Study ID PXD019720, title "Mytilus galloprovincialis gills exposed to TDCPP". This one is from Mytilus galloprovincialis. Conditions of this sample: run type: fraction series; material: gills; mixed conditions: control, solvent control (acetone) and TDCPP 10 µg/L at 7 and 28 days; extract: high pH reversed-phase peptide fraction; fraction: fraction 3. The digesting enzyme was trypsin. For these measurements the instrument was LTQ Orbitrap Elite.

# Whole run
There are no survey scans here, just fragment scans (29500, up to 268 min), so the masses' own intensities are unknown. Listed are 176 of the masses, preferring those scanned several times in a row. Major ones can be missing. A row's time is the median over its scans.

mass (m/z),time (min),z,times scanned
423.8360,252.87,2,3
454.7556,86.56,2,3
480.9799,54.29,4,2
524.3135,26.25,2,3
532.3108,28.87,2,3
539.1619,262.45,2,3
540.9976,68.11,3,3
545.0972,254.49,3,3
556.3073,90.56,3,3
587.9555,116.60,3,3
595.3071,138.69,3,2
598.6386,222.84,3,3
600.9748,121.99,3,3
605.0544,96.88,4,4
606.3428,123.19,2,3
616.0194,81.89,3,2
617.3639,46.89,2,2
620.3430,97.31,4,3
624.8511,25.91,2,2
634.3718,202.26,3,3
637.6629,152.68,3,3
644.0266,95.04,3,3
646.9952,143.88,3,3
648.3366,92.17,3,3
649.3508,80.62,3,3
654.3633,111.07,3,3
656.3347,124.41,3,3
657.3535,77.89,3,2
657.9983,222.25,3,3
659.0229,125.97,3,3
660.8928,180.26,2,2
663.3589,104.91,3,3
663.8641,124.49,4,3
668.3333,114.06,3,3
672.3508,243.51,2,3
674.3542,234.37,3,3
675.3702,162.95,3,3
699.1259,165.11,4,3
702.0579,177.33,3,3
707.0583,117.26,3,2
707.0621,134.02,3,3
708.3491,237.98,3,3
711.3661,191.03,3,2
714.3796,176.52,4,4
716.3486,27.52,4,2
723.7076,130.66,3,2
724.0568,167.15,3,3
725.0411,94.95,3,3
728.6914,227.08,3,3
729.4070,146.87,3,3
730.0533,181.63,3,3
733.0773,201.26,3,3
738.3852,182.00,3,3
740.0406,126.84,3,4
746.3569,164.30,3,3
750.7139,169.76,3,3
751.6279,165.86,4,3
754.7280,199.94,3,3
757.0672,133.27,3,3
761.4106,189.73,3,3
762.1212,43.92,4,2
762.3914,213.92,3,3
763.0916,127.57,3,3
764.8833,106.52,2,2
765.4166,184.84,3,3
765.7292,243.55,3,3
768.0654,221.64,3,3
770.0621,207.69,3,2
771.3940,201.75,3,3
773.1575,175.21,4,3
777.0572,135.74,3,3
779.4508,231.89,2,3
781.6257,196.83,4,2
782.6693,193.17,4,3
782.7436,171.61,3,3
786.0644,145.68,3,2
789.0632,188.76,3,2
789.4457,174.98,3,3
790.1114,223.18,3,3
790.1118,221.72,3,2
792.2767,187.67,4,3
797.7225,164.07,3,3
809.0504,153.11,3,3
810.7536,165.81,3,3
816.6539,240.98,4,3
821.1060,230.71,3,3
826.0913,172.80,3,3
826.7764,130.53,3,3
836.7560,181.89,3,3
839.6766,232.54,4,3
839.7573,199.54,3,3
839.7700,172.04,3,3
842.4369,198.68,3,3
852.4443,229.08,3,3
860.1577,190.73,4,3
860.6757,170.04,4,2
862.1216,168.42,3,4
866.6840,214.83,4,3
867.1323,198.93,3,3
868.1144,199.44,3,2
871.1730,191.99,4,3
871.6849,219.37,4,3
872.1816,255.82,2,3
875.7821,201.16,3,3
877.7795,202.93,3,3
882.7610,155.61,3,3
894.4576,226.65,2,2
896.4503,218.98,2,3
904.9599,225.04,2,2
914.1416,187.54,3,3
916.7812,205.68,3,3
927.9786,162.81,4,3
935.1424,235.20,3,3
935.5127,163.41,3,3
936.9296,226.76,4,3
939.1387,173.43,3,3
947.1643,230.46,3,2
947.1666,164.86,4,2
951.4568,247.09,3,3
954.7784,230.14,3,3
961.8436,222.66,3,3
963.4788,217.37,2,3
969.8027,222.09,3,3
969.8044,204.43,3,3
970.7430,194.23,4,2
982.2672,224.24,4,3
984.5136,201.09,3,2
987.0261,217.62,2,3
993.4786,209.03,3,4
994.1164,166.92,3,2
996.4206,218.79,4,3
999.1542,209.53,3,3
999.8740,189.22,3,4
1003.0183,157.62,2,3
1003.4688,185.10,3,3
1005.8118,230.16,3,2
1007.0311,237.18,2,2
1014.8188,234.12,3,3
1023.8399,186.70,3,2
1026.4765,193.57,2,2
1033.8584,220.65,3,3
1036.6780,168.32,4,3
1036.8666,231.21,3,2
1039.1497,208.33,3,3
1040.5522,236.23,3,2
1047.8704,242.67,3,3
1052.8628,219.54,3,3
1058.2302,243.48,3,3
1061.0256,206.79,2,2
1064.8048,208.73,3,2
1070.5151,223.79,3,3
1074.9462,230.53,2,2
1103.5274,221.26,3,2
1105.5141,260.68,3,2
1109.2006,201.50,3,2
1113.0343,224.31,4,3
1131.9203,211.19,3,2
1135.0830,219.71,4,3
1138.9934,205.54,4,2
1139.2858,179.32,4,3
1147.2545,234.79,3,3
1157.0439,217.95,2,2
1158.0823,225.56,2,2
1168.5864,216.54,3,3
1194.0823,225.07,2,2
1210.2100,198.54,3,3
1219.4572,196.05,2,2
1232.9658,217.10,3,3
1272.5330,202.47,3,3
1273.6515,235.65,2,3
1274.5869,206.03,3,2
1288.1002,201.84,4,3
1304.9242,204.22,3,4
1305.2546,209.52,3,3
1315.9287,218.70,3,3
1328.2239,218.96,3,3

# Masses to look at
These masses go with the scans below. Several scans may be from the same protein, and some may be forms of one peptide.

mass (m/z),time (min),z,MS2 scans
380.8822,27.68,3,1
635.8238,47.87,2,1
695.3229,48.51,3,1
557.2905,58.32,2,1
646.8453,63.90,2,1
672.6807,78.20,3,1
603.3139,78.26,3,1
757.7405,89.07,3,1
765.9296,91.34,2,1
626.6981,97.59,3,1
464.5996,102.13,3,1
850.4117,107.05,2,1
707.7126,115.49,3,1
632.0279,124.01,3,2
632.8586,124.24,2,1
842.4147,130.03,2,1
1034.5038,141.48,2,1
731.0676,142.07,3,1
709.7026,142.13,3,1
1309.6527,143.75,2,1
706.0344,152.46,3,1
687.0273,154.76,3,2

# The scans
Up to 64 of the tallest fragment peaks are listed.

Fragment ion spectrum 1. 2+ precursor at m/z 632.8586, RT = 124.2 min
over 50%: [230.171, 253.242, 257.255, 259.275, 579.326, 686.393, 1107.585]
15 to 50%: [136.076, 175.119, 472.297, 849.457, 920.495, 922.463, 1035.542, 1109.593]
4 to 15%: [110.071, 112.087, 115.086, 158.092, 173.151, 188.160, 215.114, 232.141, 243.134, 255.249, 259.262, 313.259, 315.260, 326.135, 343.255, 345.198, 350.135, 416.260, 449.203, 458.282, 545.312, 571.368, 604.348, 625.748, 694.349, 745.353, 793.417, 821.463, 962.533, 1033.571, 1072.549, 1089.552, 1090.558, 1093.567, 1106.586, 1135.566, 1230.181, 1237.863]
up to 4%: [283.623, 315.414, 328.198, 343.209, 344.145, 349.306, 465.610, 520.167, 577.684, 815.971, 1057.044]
Leading candidate: [TMT6plex]-LEVDYAIGR [high]
Fragment ions: {"b4": 686.393, "y5": 579.326, "tag ion": 230.171, "b6": 920.495, "b5": 849.457, "y1": 175.119, "immonium Y": 136.076, "b2": 472.297, "y8": 922.463, "a1": 315.260, "y2-NH3": 215.114, "b1": 343.255, "b3": 571.368, "y7": 793.417, "y1-NH3": 158.092, "a5": 821.463, "y6": 694.349, "int. DYA": 350.135, "y2": 232.141, "int. EVD-H2O": 326.135, "int. VDYA": 449.203, "b7": 1033.571, "y4": 416.260, "immonium R-NH3": 112.087, "int. EVD": 344.145, "y3-NH3": 328.198}

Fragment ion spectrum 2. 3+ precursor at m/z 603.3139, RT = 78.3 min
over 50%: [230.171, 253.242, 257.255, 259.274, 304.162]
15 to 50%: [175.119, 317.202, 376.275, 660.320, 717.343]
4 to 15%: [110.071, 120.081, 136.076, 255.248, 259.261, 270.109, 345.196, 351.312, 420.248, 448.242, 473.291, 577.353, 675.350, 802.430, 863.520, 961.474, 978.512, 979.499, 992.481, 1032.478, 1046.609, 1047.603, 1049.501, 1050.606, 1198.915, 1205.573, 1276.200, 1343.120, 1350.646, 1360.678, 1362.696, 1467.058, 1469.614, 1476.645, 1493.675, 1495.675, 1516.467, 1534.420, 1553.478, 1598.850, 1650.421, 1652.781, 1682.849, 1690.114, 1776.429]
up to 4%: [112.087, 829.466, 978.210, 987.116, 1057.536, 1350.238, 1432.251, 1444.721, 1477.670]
Leading candidate: [TMT6plex]-SMPDGISDK[TMT6plex]DER [high]
Fragment ions: {"tag ion": 230.171, "y2": 304.162, "b4": 660.320, "b5": 717.343, "y1": 175.119, "b1": 317.202, "b2": 448.242, "a2": 420.248, "y6-NH3": 961.474, "y10": 1360.678, "b8": 1032.478, "y6": 978.512, "int. PDG": 270.109, "int. SDK[TMT6plex]D": 675.350, "immonium R-NH3": 112.087}

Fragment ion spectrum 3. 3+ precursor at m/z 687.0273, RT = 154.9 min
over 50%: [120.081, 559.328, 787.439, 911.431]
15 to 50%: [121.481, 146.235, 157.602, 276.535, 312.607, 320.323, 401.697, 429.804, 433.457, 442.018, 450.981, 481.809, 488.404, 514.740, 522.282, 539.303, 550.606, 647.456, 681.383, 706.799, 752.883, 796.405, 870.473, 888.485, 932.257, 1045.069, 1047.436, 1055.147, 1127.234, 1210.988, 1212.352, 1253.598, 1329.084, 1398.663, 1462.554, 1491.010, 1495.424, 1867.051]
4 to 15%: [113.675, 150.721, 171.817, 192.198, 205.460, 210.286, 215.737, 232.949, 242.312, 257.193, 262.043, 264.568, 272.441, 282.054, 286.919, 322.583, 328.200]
Leading candidate: [TMT6plex]-TVELDTFLDDAAVQHR [fairly high]
Fragment ions: {"immonium F": 120.081, "b5": 787.439, "y8": 911.431, "b3": 559.328, "y6": 681.383, "b6": 888.485, "y7": 796.405, "b6-H2O": 870.473, "y4": 539.303, "y4-NH3": 522.282}

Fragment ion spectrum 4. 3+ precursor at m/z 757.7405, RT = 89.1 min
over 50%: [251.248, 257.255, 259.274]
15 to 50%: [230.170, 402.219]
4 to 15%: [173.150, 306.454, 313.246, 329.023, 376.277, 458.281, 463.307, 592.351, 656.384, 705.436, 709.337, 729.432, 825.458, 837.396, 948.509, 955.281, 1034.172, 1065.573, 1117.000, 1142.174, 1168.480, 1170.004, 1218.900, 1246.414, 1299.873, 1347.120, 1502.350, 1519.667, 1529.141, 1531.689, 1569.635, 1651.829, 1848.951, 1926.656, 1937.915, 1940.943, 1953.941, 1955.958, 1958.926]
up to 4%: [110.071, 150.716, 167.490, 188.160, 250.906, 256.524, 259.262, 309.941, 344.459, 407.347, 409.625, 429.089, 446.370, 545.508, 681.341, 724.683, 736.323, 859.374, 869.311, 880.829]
Leading candidate: [TMT6plex]-GDYGSQK[TMT6plex]ENELESK[TMT6plex] [fairly high]
Fragment ions: {"tag ion": 230.170, "b2": 402.219, "y3": 592.351, "y1": 376.277, "y4": 705.436, "y2": 463.307, "b6": 837.396, "b5": 709.337, "y10++": 825.458, "a5": 681.341}

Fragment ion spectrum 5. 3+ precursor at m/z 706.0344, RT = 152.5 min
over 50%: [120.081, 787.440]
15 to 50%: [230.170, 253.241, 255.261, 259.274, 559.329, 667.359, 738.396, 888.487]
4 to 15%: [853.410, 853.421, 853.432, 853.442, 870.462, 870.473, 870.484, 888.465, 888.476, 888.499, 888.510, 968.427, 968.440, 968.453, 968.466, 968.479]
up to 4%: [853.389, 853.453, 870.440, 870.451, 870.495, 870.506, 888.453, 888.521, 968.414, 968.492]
Leading candidate: [TMT6plex]-TVELDTFLDDAAVQH[Carbamidomethyl]R [very low]
Fragment ions: {"b5": 787.440, "immonium F": 120.081, "b3": 559.329, "y6": 738.396, "b6": 888.487, "y5": 667.359, "tag ion": 230.170, "y8": 968.453, "b6-H2O": 870.473, "y7": 853.432}

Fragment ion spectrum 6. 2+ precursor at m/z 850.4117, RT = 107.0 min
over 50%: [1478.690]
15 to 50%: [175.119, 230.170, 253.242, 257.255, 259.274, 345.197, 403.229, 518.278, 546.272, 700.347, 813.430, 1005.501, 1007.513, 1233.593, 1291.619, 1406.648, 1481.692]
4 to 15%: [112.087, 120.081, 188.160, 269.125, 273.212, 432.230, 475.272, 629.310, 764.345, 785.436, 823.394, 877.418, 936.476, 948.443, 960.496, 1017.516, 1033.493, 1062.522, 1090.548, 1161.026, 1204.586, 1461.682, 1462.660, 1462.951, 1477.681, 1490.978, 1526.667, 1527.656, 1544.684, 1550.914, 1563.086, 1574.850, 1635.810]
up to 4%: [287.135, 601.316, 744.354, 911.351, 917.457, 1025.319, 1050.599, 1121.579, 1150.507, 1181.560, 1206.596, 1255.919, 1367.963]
Leading candidate: [TMT6plex]-DSNM[Oxidation]ALFGTDVER [high]
Fragment ions: {"y12-CH4SO": 1291.619, "y3": 403.229, "b6-CH4SO": 813.430, "y9": 1007.513, "b5-CH4SO": 700.347, "a3": 518.278, "y1": 175.119, "tag ion": 230.170, "b1": 345.197, "b3": 546.272, "b10-CH4SO": 1233.593, "b4-CH4SO": 629.310, "y7": 823.394, "y8": 936.476, "y10-CH4SO": 1090.548, "b2": 432.230, "b7-CH4SO": 960.496, "b5": 764.345, "immonium F": 120.081, "b8-CH4SO": 1017.516, "y11-CH4SO": 1204.586, "immonium R-NH3": 112.087, "y2-NH3": 287.135}

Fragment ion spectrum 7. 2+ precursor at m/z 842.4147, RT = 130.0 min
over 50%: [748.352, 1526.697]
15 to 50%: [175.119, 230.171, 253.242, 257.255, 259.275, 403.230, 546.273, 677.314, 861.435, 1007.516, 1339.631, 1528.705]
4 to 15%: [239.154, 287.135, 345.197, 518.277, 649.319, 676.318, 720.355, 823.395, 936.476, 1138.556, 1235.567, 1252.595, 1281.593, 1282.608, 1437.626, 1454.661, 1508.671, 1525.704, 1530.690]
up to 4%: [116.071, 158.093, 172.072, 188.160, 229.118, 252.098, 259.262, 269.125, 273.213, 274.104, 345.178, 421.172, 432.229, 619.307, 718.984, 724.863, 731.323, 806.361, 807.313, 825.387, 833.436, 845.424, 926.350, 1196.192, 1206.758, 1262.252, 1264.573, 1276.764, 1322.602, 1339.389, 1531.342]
Against scan 6, the neutral mass is about 15.99 Da lighter. Recurring here: scan 6's b1, b2, b3, y1, y3, y7, y8 and y9. Moved by the same mass: that scan's b5 to 748.352.
Leading candidate: [TMT6plex]-DSNMALFGTDVER [high]
Fragment ions: {"b5": 748.352, "y12": 1339.631, "y3": 403.230, "y1": 175.119, "b6": 861.435, "b4": 677.314, "b3": 546.273, "y9": 1007.516, "tag ion": 230.171, "a4": 649.319, "y7": 823.395, "b1": 345.197, "b10 isotope": 1282.608, "y10": 1138.556, "a5": 720.355, "b10": 1281.593, "y11-NH3": 1235.567, "y8": 936.476, "y11": 1252.595, "a3": 518.277, "y2-NH3": 287.135, "int. FGTD": 421.172, "y1-NH3": 158.093, "y5": 619.307, "int. VE": 229.118, "a6": 833.436, "b2": 432.229, "y12-NH3": 1322.602, "b10-NH3": 1264.573, "int. GTD": 274.104, "b5-NH3": 731.323, "y7-NH3": 806.361}

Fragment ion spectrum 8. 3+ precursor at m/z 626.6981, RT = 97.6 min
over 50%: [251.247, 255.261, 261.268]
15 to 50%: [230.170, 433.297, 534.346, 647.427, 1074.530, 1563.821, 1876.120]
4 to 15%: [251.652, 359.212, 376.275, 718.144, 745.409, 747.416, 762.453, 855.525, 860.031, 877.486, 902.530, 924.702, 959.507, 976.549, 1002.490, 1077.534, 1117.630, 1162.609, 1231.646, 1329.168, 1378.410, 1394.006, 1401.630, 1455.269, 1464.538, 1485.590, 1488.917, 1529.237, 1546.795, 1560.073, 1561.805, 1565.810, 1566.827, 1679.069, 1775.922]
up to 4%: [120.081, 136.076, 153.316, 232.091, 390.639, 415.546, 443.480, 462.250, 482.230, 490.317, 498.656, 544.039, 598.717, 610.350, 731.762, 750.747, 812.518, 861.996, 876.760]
Leading candidate: [TMT6plex]-EK[TMT6plex]ADVDDLTGK[TMT6plex] [high]
Fragment ions: {"tag ion": 230.170, "y2": 433.297, "y3": 534.346, "y4": 647.427, "y5": 762.453, "b7": 1231.646, "y7": 976.549, "y6": 877.486, "y1": 376.275, "b4": 902.530, "y9": 1162.609, "b1": 359.212}

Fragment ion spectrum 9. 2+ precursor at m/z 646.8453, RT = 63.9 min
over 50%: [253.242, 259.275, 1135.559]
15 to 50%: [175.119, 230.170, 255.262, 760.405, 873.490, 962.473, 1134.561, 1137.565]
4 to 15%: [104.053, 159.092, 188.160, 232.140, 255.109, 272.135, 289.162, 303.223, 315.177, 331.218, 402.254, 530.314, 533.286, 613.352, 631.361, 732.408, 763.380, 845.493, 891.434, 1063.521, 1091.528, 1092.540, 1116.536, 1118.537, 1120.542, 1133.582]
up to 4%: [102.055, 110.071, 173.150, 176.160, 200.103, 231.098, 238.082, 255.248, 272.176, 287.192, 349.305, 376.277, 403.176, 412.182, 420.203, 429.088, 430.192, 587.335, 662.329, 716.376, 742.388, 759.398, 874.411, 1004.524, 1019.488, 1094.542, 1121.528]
Leading candidate: [TMT6plex]-TAQTELMNR [high]
Fragment ions: {"b5": 760.405, "tag ion": 230.170, "y1": 175.119, "y8": 962.473, "b6": 873.490, "b3": 530.314, "y4": 533.286, "b1": 331.218, "b4": 631.361, "a5": 732.408, "y2-NH3": 272.135, "b2": 402.254, "a1": 303.223, "y7": 891.434, "immonium M": 104.053, "y2": 289.162, "b4-H2O": 613.352, "y6": 763.380, "a6": 845.493, "b5-H2O": 742.388, "y7-NH3": 874.411, "y3": 420.203, "y3-NH3": 403.176, "immonium E": 102.055, "b7": 1004.524, "int. AQTE": 430.192, "y5": 662.329}

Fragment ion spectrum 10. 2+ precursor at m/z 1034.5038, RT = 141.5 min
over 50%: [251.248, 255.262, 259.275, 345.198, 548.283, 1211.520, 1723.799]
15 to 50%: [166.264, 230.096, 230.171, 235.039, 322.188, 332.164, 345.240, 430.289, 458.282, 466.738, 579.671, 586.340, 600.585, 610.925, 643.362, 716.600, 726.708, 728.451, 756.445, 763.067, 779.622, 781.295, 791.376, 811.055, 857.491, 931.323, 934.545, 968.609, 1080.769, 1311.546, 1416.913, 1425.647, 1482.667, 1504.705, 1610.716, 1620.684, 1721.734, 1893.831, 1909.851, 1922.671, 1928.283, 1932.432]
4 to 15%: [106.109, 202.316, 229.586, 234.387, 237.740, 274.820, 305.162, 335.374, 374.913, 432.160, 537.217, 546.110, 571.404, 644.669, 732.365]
Leading candidate: [TMT6plex]-DIQGLTPC[Carbamidomethyl]YNEPEFR [high]
Fragment ions: {"b1": 345.198, "y14": 1723.799, "y9": 1211.520, "y4": 548.283, "y2": 322.188, "b5": 756.445, "b3": 586.340, "y13": 1610.716, "b6": 857.491, "b2": 458.282, "b4": 643.362, "a2": 430.289, "a5": 728.451, "y12": 1482.667, "y6": 791.376, "y11": 1425.647, "tag ion": 230.171, "y2-NH3": 305.162}

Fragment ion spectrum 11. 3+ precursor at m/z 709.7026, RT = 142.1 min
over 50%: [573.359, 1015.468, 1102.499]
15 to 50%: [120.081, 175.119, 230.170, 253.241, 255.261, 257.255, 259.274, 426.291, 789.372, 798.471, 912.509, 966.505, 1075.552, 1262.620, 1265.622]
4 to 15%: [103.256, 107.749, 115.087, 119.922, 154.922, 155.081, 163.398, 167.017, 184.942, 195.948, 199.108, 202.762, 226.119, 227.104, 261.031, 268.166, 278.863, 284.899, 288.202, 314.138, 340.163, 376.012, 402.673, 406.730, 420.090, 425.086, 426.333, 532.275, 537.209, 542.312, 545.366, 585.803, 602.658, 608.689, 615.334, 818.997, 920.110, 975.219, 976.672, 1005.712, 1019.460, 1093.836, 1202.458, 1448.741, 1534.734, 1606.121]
Leading candidate: [TMT6plex]-PVFPQNLSPEQEDELR [high]
Fragment ions: {"b3": 573.359, "y8": 1015.468, "y9": 1102.499, "b2": 426.291, "y6": 789.372, "tag ion": 230.170, "b5": 798.471, "b6": 912.509, "y1": 175.119, "immonium F": 120.081, "y4": 532.275, "int. PQN": 340.163, "a3": 545.366, "y2": 288.202, "int. PE": 227.104, "int. PE-CO": 199.108, "int. PQ": 226.119}

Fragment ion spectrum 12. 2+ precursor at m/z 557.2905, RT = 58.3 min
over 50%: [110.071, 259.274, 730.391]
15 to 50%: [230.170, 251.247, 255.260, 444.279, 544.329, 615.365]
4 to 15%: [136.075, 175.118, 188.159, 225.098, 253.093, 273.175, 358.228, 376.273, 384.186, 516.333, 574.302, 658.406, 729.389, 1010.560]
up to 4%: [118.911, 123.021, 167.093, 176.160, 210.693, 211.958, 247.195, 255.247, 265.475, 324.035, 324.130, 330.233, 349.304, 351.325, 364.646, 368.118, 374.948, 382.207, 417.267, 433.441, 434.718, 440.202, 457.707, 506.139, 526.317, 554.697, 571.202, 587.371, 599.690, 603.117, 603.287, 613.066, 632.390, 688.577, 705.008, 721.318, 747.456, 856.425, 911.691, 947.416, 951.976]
Leading candidate: no confident match

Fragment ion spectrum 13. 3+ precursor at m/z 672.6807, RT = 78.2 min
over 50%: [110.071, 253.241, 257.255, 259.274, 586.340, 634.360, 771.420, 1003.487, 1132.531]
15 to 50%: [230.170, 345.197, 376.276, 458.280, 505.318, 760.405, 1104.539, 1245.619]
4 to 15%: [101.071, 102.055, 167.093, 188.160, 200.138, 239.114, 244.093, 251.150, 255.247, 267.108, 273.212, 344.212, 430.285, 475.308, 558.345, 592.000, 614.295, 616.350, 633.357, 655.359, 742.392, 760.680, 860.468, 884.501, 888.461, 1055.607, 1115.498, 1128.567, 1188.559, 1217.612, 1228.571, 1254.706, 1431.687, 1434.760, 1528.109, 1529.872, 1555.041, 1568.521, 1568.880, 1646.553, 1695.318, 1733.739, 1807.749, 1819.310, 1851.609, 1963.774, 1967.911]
Leading candidate: [TMT6plex]-DLQSSQDELHEEK[TMT6plex] [high]
Fragment ions: {"y3": 634.360, "immonium H": 110.071, "b7": 1003.487, "b8": 1132.531, "y4": 771.420, "b3": 586.340, "y2": 505.318, "tag ion": 230.170, "y1": 376.276, "b9": 1245.619, "a8": 1104.539, "b1": 345.197, "b5": 760.405, "b2": 458.280, "b5-H2O": 742.392, "a2": 430.285, "y5": 884.501, "b6": 888.461, "int. HE": 267.108, "y7": 1128.567, "a3": 558.345, "b8-NH3": 1115.498, "int. HE-CO": 239.114, "immonium E": 102.055, "b4-H2O": 655.359, "a6": 860.468, "immonium Q": 101.071, "int. LH": 251.150, "int. QD": 244.093, "y3-H2O": 616.350}

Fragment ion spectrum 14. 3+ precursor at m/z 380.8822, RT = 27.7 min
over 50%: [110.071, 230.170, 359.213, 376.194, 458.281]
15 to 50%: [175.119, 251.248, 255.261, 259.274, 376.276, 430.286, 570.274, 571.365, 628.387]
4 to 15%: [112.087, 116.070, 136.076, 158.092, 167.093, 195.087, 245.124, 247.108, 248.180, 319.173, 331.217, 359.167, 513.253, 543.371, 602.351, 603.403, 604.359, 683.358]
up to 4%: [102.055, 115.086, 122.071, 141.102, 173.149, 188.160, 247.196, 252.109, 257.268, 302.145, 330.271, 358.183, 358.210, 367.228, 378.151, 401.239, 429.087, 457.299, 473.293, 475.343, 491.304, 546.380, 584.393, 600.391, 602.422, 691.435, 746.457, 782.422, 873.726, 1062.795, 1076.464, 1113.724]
Leading candidate: [TMT6plex]-EVLGHGGSR [high]
Fragment ions: {"immonium H": 110.071, "y4": 376.194, "b1": 359.213, "b2": 458.281, "tag ion": 230.170, "b4": 628.387, "b3": 571.365, "a2": 430.286, "y6": 570.274, "y1": 175.119, "a1": 331.217, "y5": 513.253, "int. GH-CO": 167.093, "y3": 319.173, "int. GH": 195.087, "y1-NH3": 158.092, "y2-NH3": 245.124, "y4-NH3": 359.167, "y7": 683.358, "immonium R-NH3": 112.087, "a3": 543.371, "y4-H2O": 358.183, "int. GHG": 252.109, "y3-NH3": 302.145, "y8": 782.422, "a4": 600.391, "immonium E": 102.055}

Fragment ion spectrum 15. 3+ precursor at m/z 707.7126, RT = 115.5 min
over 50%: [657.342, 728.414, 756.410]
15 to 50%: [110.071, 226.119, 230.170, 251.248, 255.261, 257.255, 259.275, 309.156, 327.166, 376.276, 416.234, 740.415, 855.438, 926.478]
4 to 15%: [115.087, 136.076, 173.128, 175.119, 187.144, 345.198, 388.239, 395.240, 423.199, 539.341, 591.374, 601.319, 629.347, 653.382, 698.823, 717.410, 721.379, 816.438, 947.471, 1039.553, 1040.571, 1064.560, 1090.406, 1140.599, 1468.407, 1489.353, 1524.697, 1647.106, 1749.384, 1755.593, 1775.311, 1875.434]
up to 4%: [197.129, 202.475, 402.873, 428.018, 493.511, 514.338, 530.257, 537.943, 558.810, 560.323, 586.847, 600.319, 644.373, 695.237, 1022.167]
Leading candidate: [TMT6plex]-DAPSGVPQTIADSNYK[TMT6plex] [high]
Fragment ions: {"b6": 756.410, "b5": 657.342, "a6": 728.414, "tag ion": 230.170, "y6": 926.478, "y5": 855.438, "int. PQT-H2O": 309.156, "y1": 376.276, "y4": 740.415, "int. PQT": 327.166, "int. PQ": 226.119, "b2": 416.234, "immonium Y": 136.076, "y2": 539.341, "b1": 345.198, "y8": 1140.599, "a2": 388.239, "b9-H2O": 1064.560, "y3": 653.382, "a5": 629.347, "y7": 1039.553, "b4": 600.319, "int. VP": 197.129}

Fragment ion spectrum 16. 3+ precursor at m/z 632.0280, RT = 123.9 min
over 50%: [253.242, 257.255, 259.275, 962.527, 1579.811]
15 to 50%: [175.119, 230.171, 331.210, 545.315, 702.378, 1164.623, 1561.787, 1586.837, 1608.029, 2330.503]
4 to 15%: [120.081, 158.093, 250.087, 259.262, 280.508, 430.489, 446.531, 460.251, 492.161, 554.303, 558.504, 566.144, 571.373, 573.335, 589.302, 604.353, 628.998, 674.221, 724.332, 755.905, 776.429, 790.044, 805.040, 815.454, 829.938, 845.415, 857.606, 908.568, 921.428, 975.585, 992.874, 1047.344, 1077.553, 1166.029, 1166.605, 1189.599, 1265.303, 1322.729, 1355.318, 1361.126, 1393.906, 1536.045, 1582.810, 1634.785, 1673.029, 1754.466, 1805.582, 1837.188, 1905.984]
Leading candidate: [TMT6plex]-TK[TMT6plex]EDFIEIEGVR [high]
Fragment ions: {"y8": 962.527, "y1": 175.119, "tag ion": 230.171, "y6": 702.378, "y3": 331.210, "y9": 1077.553, "y7": 815.454, "y1-NH3": 158.093, "immonium F": 120.081, "y5": 573.335, "y4": 460.251}

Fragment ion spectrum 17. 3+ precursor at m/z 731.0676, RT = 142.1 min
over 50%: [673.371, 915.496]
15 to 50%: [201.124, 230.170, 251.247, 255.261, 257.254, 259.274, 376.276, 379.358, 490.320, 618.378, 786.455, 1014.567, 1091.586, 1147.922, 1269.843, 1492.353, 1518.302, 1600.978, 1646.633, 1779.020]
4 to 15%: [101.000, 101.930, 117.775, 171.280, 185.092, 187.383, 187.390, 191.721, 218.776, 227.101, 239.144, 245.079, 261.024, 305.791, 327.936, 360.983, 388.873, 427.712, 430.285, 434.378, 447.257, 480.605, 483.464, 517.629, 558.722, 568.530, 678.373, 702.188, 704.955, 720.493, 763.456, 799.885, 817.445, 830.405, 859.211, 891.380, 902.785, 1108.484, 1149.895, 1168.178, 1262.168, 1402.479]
Leading candidate: [TMT6plex]-TVQDIEVETTDLQNK[TMT6plex] [high]
Fragment ions: {"b6": 915.496, "b4": 673.371, "tag ion": 230.170, "y2": 490.320, "b5": 786.455, "y1": 376.276, "y3": 618.378, "b7": 1014.567, "b2": 430.285}

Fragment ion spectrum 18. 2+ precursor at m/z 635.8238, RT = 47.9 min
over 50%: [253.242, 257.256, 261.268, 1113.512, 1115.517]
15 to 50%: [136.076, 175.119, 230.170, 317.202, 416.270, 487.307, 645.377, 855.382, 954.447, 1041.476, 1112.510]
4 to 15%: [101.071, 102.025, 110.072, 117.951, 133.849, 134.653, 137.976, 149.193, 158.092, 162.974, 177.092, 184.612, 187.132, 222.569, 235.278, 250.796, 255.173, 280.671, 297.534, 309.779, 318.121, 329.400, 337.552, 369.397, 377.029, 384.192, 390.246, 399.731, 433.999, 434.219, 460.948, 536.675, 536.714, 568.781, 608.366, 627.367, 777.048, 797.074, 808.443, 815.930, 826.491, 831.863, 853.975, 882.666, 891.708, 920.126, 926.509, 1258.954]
Leading candidate: [TMT6plex]-SVAGTYQC[Carbamidomethyl]R [high]
Fragment ions: {"b5": 645.377, "tag ion": 230.170, "immonium Y": 136.076, "b1": 317.202, "y8": 954.447, "b3": 487.307, "y1": 175.119, "y7": 855.382, "b2": 416.270, "b5-H2O": 627.367, "y1-NH3": 158.092, "immonium Q": 101.071, "b6": 808.443, "y2-NH3": 318.121}

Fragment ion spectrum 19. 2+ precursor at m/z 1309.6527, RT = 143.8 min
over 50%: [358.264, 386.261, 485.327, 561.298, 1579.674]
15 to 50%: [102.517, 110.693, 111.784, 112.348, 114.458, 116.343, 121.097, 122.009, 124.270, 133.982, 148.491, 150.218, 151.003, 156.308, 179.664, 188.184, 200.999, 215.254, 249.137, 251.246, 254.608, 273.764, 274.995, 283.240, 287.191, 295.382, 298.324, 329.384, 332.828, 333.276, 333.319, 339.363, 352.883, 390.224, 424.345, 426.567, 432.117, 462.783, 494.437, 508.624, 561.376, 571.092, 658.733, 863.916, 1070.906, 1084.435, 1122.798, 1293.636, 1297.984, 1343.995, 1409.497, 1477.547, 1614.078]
Leading candidate: [TMT6plex]-GVVPLAGTDNEC[Carbamidomethyl]TTQGLDGLSER [low]
Fragment ions: {"y5": 561.298, "b2": 386.261, "b3": 485.327, "a2": 358.264, "b1": 287.191}

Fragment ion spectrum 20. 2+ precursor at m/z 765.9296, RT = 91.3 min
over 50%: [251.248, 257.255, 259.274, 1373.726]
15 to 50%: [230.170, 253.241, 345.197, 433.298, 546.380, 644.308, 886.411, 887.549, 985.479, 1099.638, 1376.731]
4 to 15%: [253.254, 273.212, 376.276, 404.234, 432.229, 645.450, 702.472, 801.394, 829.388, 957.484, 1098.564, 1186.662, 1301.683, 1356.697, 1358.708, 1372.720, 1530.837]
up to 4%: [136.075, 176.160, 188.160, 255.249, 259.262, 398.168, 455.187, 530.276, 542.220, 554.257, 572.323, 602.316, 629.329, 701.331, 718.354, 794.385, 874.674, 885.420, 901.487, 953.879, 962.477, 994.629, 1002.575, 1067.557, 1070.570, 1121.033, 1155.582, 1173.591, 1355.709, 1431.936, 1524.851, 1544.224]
Leading candidate: [TMT6plex]-DSPDGQGVLGK[TMT6plex] [high]
Fragment ions: {"tag ion": 230.170, "b4": 644.308, "b1": 345.197, "b7": 886.411, "y7": 887.549, "y2": 433.298, "y3": 546.380, "b8": 985.479, "y9": 1099.638, "y10": 1186.662, "y5": 702.472, "a8": 957.484, "b2": 432.229, "a2": 404.234, "y1": 376.276, "b6": 829.388, "b9": 1098.564, "a6": 801.394, "y4": 645.450, "y8": 1002.575, "a9": 1070.570, "b5": 701.331, "b10": 1155.582, "int. PDGQGV": 554.257, "int. PDGQG": 455.187, "int. PDGQ": 398.168}

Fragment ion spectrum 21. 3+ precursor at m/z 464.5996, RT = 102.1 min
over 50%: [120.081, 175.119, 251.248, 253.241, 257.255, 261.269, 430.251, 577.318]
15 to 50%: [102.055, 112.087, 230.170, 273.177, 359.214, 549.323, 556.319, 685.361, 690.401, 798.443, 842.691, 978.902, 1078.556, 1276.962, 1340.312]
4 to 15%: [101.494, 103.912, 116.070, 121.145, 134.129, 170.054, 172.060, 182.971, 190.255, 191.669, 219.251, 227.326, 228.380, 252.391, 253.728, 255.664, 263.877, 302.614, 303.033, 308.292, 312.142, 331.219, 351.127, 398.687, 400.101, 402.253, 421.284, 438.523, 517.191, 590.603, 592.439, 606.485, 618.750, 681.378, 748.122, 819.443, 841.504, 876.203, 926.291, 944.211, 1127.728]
Leading candidate: [TMT6plex]-EAFLELERR [high]
Fragment ions: {"b3": 577.318, "b2": 430.251, "y1": 175.119, "immonium F": 120.081, "a3": 549.323, "y6-NH3": 798.443, "tag ion": 230.170, "b1": 359.214, "y5-NH3": 685.361, "b4": 690.401, "y4-NH3": 556.319, "immonium E": 102.055, "immonium R-NH3": 112.087, "b5": 819.443, "a2": 402.253, "y2": 331.219}

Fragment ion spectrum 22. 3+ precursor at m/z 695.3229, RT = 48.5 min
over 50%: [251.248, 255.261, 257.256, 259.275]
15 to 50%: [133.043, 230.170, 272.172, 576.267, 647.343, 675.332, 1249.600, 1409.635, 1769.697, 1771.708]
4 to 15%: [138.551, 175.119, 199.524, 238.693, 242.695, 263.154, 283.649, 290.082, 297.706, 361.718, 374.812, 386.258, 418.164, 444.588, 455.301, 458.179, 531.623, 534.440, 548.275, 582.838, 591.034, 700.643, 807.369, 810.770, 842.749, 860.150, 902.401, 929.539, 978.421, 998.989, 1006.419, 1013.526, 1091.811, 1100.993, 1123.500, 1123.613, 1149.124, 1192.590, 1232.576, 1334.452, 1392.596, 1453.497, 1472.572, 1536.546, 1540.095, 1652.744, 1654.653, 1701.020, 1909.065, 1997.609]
Leading candidate: no peptide assigned

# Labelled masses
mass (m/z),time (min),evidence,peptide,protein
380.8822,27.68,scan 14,[TMT6plex]-EVLGHGGSR,Uncharacterized protein (A0A8B6CAV2)
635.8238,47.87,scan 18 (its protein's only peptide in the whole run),[TMT6plex]-SVAGTYQC[Carbamidomethyl]R,Ig-like domain-containing protein (A0A8B6F466) (rests on one peptide)
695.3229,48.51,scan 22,not assigned,-
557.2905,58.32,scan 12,not assigned,-
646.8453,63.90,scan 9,[TMT6plex]-TAQTELMNR,Fructose-bisphosphate aldolase (A0A8B6BVI8)
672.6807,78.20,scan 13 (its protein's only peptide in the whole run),[TMT6plex]-DLQSSQDELHEEK[TMT6plex],Leucine-rich repeat flightless-interacting protein 2 (A0A8B6DWI0) (rests on one peptide)
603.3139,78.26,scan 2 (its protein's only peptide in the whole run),[TMT6plex]-SMPDGISDK[TMT6plex]DER,CAP-Gly domain-containing protein (A0A8B6E8G8) (rests on one peptide)
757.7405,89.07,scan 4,[TMT6plex]-GDYGSQK[TMT6plex]ENELESK[TMT6plex],Uncharacterized protein (A0A8B6GLU9)
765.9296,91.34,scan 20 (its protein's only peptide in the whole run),[TMT6plex]-DSPDGQGVLGK[TMT6plex],Adenylate kinase (A0A8B6GKD6) (rests on one peptide)
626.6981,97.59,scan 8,[TMT6plex]-EK[TMT6plex]ADVDDLTGK[TMT6plex],Uncharacterized protein (A0A8B6GLU9)
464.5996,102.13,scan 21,[TMT6plex]-EAFLELERR,"NADH dehydrogenase [ubiquinone] 1 beta subcomplex subunit 11, mitochondrial (A0A8B6FWT9)"
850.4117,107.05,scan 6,[TMT6plex]-DSNM[Oxidation]ALFGTDVER,Actin-modulator (A0A8B6HGI4)
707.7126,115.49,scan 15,[TMT6plex]-DAPSGVPQTIADSNYK[TMT6plex],Uncharacterized protein (A0A8B6CAV2)
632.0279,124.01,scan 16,[TMT6plex]-TK[TMT6plex]EDFIEIEGVR,long-chain-fatty-acid--CoA ligase (A0A8B6EWM2)
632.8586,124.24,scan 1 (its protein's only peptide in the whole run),[TMT6plex]-LEVDYAIGR,COP9 signalosome complex subunit 7 (A0A8B6E3P9) (rests on one peptide)
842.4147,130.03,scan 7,[TMT6plex]-DSNMALFGTDVER,Actin-modulator (A0A8B6HGI4)
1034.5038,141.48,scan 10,[TMT6plex]-DIQGLTPC[Carbamidomethyl]YNEPEFR,Uncharacterized protein (A0A8B6E653)
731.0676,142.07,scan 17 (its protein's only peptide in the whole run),[TMT6plex]-TVQDIEVETTDLQNK[TMT6plex],Ubiquitin-like domain-containing protein (A0A8B6D7V7) (rests on one peptide)
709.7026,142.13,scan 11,[TMT6plex]-PVFPQNLSPEQEDELR,Fructose-bisphosphate aldolase (A0A8B6BVI8)
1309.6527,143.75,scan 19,[TMT6plex]-GVVPLAGTDNEC[Carbamidomethyl]TTQGLDGLSER (uncertain),"Fructose-bisphosphate aldolase (A0A8B6BVI8), if the peptide is right"
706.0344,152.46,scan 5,[TMT6plex]-TVELDTFLDDAAVQH[Carbamidomethyl]R (only a guess),"Actin-modulator (A0A8B6HGI4), if the peptide is right"
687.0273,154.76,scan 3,[TMT6plex]-TVELDTFLDDAAVQHR,Actin-modulator (A0A8B6HGI4)

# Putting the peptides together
- Scans 3, 6 and 7: 2 peptides of Actin-modulator (MGAL_10B082711, A0A8B6HGI4). These scans cover residues 14-26 and 114-129 of its 367 residues. Scan 5 may belong here too.
- Scans 4 and 8: 2 peptides of Uncharacterized protein (MGAL_10B066915, A0A8B6GLU9). These scans cover residues 64-74 and 153-166 of its 369 residues.
- Scans 9 and 11: 2 peptides of Fructose-bisphosphate aldolase (MGAL_10B028849, A0A8B6BVI8). These scans cover residues 4-19 and 325-333 of its 365 residues. Scan 19 may belong here too.
- Scans 14 and 15: 2 peptides of Uncharacterized protein (MGAL_10B041703, A0A8B6CAV2). These scans cover residues 87-102 and 150-158 of its 250 residues.